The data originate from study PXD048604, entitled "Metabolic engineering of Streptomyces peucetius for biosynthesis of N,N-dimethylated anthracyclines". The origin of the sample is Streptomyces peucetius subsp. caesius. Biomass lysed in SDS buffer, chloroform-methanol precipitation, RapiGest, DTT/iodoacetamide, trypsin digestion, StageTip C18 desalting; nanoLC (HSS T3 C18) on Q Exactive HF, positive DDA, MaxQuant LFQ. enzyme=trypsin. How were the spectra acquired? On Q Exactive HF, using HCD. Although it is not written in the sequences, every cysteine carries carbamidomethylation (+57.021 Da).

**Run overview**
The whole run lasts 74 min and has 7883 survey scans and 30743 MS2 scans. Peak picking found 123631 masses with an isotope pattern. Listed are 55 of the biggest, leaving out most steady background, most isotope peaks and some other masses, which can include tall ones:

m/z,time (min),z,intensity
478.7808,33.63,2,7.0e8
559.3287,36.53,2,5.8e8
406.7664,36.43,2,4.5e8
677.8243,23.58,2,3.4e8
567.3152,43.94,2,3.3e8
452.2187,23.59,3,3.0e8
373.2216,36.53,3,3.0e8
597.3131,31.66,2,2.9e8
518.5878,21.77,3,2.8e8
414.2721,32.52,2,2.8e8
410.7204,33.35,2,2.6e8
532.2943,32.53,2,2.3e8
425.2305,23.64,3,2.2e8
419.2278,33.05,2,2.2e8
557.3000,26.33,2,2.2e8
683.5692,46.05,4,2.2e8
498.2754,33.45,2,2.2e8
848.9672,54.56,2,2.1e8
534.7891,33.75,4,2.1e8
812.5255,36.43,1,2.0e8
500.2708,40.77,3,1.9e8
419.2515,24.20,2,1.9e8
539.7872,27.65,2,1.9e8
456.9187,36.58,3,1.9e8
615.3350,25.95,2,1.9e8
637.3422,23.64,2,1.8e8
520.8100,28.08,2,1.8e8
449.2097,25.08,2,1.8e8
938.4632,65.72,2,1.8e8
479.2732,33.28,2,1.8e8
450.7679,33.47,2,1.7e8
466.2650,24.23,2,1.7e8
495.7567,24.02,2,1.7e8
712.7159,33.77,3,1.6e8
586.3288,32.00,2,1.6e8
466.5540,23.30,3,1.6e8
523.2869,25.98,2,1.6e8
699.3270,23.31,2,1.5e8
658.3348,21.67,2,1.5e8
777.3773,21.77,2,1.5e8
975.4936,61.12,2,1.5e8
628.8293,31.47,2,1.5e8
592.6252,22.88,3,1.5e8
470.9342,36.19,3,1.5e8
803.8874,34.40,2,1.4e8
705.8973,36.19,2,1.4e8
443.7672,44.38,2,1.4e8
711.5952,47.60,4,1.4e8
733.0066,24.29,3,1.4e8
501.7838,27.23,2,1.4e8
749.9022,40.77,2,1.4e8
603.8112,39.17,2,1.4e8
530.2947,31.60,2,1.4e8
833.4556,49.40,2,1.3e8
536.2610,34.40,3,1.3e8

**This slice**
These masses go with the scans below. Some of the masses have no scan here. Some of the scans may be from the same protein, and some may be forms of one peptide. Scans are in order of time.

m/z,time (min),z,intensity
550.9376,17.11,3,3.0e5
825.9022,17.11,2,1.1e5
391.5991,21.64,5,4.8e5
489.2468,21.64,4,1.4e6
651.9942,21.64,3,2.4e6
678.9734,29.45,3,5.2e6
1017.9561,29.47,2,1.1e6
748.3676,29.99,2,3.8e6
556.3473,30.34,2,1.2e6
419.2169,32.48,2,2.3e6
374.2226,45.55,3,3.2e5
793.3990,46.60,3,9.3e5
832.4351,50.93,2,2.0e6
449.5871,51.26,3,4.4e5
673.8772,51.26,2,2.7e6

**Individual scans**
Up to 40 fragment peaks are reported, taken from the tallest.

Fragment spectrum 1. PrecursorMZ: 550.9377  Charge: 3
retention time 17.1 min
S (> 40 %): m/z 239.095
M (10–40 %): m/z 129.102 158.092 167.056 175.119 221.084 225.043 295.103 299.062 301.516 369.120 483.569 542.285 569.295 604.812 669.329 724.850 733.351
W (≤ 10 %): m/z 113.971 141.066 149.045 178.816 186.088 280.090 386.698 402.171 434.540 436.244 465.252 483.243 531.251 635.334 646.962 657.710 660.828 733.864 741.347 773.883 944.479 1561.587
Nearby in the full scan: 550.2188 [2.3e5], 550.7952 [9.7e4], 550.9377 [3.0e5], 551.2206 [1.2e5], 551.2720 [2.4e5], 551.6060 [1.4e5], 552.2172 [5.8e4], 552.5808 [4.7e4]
Hits:
1) NAQEAHEAIRPSGDR (confidence 99%)
Assignments: 175.119 y1; 531.251 y5; 436.244 y8++; 569.295 y10++; 604.812 y11++; 669.329 y12++; 733.351 y13++; 186.088 b2; 660.828 y12-NH3++; 724.850 y13-NH3++; 158.092 a2

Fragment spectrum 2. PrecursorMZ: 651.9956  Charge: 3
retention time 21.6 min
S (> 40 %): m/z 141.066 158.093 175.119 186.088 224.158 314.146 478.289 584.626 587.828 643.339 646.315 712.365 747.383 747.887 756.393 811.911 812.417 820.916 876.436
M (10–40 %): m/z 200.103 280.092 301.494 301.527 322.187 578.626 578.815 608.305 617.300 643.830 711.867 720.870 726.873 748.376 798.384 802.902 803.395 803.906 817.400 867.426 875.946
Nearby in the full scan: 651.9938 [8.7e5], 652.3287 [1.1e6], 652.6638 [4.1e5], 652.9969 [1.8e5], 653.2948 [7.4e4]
Relative to scan 1, the neutral mass is about 303.17 Da heavier. Recurring here: that scan's b2 and y1. Moved by the same mass, divided by the ion's charge: that scan's y8++ to 587.828 (y10++ here), y10++ to 720.870 (y12++ here), y11++ to 756.393 (y13++ here), y12++ to 820.916 (y14++ here).
Hits:
1) NAQEAHEAIRPSGDRFR (confidence 99%)
Assignments: 175.119 y1; 322.187 y2; 478.289 y3; 587.828 y10++; 720.870 y12++; 756.393 y13++; 820.916 y14++; 186.088 b2; 314.146 b3; 817.400 y7-NH3; 578.815 y10-H2O++; 643.339 y11-H2O++; 643.830 y11-NH3++; 711.867 y12-H2O++; 712.365 y12-NH3++; 747.383 y13-H2O++; 747.887 y13-NH3++; 811.911 y14-H2O++; 875.946 y15-H2O++; 876.436 y15-NH3++; 158.093 a2; 646.315 prec-NH3+++; 200.103 int(AQ); 812.417 y14-H2O++ iso1

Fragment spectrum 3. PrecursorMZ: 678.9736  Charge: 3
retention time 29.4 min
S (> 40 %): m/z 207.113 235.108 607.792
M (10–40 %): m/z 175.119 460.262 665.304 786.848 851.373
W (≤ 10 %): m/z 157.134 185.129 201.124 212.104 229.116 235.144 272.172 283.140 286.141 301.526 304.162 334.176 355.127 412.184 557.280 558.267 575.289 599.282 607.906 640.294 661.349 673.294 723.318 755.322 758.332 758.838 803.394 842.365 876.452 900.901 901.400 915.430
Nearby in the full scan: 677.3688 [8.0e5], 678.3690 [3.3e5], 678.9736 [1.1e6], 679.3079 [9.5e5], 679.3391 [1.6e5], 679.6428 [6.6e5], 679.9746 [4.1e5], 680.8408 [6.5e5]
Hits:
1) AYVEGADDPNAELDDRER (confidence 99%)
Assignments: 175.119 y1; 304.162 y2; 460.262 y3; 575.289 y4; 803.394 y6; 607.792 y10++; 665.304 y11++; 758.332 y13++; 786.848 y14++; 851.373 y15++; 900.901 y16++; 235.108 b2; 334.176 b3; 557.280 y4-H2O; 558.267 y4-NH3; 599.282 y10-NH3++; 842.365 y15-H2O++; 207.113 a2; 673.294 prec-NH3+++; 201.124 int(VE-CO); 212.104 int(PN); 229.116 int(VE); 283.140 int(PNA); 286.141 int(VEG); 412.184 int(PNAE); 640.294 int(PNAELD); 758.838 y13++ iso1; 901.400 y16++ iso1

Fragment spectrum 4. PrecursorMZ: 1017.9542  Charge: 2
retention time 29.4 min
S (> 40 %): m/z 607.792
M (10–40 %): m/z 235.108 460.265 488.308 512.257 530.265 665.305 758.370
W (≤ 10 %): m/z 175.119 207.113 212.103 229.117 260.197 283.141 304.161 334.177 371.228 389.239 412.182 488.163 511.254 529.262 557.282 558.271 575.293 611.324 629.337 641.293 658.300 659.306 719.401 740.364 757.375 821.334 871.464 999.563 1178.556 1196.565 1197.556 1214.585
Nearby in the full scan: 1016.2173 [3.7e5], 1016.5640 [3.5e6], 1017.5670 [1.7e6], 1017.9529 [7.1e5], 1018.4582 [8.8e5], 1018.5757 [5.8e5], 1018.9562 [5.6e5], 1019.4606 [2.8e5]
Same neutral mass as scan 3, in a different charge state and at about the same time. Recurring here: that scan's b2, b3, y1, y2, y3, y4, y10++ and y11++.
Hits:
1) AYVEGADDPNAELDDRER (confidence 90%)
Assignments: 175.119 y1; 304.161 y2; 460.265 y3; 575.293 y4; 1214.585 y10; 607.792 y10++; 665.305 y11++; 235.108 b2; 334.177 b3; 821.334 b8; 557.282 y4-H2O; 1196.565 y10-H2O; 1197.556 y10-NH3; 207.113 a2; 212.103 int(PN); 229.117 int(VE); 283.141 int(PNA); 412.182 int(PNAE)

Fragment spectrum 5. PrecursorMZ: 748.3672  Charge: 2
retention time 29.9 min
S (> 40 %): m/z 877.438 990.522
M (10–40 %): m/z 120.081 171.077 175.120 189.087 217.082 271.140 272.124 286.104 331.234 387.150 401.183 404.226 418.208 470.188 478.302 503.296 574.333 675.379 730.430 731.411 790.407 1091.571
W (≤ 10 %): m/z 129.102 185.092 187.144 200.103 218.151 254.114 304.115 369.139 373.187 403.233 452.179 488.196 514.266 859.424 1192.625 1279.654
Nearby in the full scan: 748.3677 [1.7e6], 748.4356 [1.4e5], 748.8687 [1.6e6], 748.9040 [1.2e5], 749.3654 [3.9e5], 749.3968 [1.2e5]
Hits:
1) TDSTTLSDTAVSAAR (confidence 99%)
Assignments: 175.120 y1; 404.226 y4; 503.296 y5; 574.333 y6; 675.379 y7; 790.407 y8; 877.438 y9; 990.522 y10; 1091.571 y11; 1192.625 y12; 1279.654 y13; 217.082 b2; 304.115 b3; 859.424 y9-H2O; 286.104 b3-H2O; 387.150 b4-H2O; 488.196 b5-H2O; 189.087 a2

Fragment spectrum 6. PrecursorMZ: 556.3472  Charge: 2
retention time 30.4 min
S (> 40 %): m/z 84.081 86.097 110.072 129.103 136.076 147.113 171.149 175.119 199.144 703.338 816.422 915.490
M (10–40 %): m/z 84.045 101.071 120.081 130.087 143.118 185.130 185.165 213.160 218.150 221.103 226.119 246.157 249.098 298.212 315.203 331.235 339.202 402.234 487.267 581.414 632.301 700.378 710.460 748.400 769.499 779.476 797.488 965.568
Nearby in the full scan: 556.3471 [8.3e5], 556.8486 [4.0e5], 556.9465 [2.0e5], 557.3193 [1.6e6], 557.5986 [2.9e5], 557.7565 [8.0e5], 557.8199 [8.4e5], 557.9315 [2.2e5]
Hits:
1) RLVIVESPAK (confidence 99%)
Assignments: 147.113 y1; 218.150 y2; 315.203 y3; 402.234 y4; 581.414 b5; 710.460 b6; 797.488 b7; 965.568 b9; 129.103 y1-H2O; 130.087 y1-NH3; 779.476 b7-H2O; 84.045 imm(E-H2O); 84.081 imm(K-NH3); 86.097 imm(L/I)
Probably mixed in: VVVLAQEEAR [z=2] - 175.119 y1; 199.144 b2; 246.157 y2; 298.212 b3; 632.301 y5; 703.338 y6; 816.422 y7; 915.490 y8

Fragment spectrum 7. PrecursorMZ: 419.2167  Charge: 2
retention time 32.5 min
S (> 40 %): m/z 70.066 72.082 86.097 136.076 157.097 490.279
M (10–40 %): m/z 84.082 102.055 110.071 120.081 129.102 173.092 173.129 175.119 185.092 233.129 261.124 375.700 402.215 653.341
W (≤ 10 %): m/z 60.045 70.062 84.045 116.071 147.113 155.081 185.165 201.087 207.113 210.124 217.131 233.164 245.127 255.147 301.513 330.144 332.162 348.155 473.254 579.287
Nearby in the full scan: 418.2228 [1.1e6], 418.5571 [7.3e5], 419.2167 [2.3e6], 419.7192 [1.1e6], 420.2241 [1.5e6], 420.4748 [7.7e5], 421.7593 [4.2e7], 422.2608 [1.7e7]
Hits:
1) SPYAPFR (confidence 95%)
Assignments: 175.119 y1; 490.279 y4; 653.341 y5; 375.700 y6++; 185.092 b2; 348.155 b3; 402.215 y3-NH3; 473.254 y4-NH3; 330.144 b3-H2O; 60.045 a1; 157.097 a2; 233.129 int(PY-CO); 245.127 int(PF); 261.124 int(PY); 332.162 int(PYA); 70.066 imm(P); 120.081 imm(F); 136.076 imm(Y)

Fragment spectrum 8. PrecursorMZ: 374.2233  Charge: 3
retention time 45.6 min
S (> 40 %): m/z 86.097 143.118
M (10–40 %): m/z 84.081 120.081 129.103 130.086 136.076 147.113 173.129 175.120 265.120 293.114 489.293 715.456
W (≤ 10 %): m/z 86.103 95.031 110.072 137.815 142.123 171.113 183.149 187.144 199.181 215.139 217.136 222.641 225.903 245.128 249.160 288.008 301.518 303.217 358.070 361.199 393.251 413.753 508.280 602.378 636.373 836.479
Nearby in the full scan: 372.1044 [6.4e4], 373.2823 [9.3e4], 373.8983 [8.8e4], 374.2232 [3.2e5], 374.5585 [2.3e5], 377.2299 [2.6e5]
Hits:
1) LYELIWKR (confidence 99%)
Assignments: 175.120 y1; 303.217 y2; 489.293 y3; 602.378 y4; 715.456 y5; 413.753 y6-H2O++; 249.160 a2; 265.120 int(YE-CO); 293.114 int(YE); 84.081 imm(K-NH3); 86.097 imm(L/I); 136.076 imm(Y)

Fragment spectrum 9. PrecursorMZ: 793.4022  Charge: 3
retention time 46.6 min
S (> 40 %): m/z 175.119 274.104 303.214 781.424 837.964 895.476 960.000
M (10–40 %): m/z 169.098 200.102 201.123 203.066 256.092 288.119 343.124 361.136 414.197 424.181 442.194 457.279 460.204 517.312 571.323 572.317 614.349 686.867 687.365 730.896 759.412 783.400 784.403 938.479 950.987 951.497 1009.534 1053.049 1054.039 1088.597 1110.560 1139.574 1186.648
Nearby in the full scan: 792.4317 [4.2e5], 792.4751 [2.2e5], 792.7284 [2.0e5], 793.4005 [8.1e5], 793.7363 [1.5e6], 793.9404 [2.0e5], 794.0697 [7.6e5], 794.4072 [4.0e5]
Hits:
1) TGDSVEDITPERGYELLAEKR (confidence 99%)
Assignments: 175.119 y1; 303.214 y2; 730.896 y12++; 781.424 y13++; 837.964 y14++; 895.476 y15++; 960.000 y16++; 1009.534 y17++; 1053.049 y18++; 1110.560 y19++; 274.104 b3; 361.136 b4; 460.204 b5; 950.987 y16-H2O++; 256.092 b3-H2O; 343.124 b4-H2O; 442.194 b5-H2O; 203.066 int(DS); 951.497 y16-H2O++ iso1

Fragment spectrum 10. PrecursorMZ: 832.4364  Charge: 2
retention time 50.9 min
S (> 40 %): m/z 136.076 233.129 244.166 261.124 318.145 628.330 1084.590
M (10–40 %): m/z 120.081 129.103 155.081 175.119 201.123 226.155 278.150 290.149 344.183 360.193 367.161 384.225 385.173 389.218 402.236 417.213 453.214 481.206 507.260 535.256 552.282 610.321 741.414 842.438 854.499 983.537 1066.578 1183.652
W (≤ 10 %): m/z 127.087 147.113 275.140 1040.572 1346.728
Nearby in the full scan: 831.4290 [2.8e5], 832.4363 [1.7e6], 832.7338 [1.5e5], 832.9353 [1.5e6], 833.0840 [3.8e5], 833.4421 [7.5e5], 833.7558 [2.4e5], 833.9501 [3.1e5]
Hits:
1) YGPYVTEILPEGTPK (confidence 98%)
Assignments: 147.113 y1; 244.166 y2; 402.236 y4; 628.330 y6; 741.414 y7; 854.499 y8; 983.537 y9; 1084.590 y10; 1183.652 y11; 1346.728 y12; 318.145 b3; 481.206 b4; 129.103 y1-H2O; 226.155 y2-H2O; 384.225 y4-H2O; 610.321 y6-H2O; 1066.578 y10-H2O; 290.149 a3; 453.214 a4; 127.087 int(GP-CO); 155.081 int(GP); 201.123 int(VT); 233.129 int(PY-CO); 261.124 int(PY); 344.183 int(TEI); 360.193 int(PYV); 385.173 int(PEGT); 417.213 int(GPYV); 136.076 imm(Y)

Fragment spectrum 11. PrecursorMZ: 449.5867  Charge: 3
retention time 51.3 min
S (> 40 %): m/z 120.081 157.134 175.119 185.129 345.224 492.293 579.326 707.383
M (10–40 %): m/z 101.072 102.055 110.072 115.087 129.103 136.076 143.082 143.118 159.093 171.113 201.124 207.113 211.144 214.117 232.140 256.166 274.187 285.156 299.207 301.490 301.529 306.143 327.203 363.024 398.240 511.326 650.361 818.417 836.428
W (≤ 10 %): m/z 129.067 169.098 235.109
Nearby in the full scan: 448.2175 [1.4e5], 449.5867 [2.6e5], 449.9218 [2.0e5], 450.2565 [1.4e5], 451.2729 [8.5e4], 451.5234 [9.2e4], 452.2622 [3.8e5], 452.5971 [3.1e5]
Hits:
1) ALAAALEGASFAVR (confidence 99%)
Assignments: 175.119 y1; 274.187 y2; 345.224 y3; 492.293 y4; 579.326 y5; 650.361 y6; 707.383 y7; 836.428 y8; 185.129 b2; 256.166 b3; 327.203 b4; 398.240 b5; 511.326 b6; 818.417 y8-H2O; 157.134 a2; 299.207 a4; 101.072 int(GA-CO); 115.087 int(AA-CO); 129.067 int(GA); 143.082 int(AA); 143.118 int(AV-CO); 171.113 int(AV); 207.113 int(SF-CO); 214.117 int(AAA); 235.109 int(SF); 306.143 int(ASF); 102.055 imm(E); 120.081 imm(F)

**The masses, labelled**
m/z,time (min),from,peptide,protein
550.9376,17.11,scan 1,NAQEAHEAIRPSGDR,topA
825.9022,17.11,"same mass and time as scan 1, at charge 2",NAQEAHEAIRPSGDR,topA
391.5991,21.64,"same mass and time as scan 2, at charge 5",NAQEAHEAIRPSGDRFR,topA
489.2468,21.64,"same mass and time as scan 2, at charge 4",NAQEAHEAIRPSGDRFR,topA
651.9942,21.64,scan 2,NAQEAHEAIRPSGDRFR,topA
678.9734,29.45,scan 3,AYVEGADDPNAELDDRER,topA
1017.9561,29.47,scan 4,AYVEGADDPNAELDDRER,topA
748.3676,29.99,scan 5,TDSTTLSDTAVSAAR,topA
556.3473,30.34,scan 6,RLVIVESPAK,topA
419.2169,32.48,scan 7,SPYAPFR,topA
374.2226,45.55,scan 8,LYELIWKR,topA
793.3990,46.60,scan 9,TGDSVEDITPERGYELLAEKR,topA
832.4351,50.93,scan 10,YGPYVTEILPEGTPK,topA
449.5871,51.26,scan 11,ALAAALEGASFAVR,topA
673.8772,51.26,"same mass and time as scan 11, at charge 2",ALAAALEGASFAVR,topA

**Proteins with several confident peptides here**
- Scans 1, 2, 3, 4, 5, 6, 7, 8, 9, 10 and 11: 10 peptides of DNA topoisomerase 1 (topA, A0ABY6I9D3). These scans cover residues 13-22, 271-284, 294-300, 337-351, 376-392, 406-413, 458-475, 713-727 and 861-881 of its 941 residues.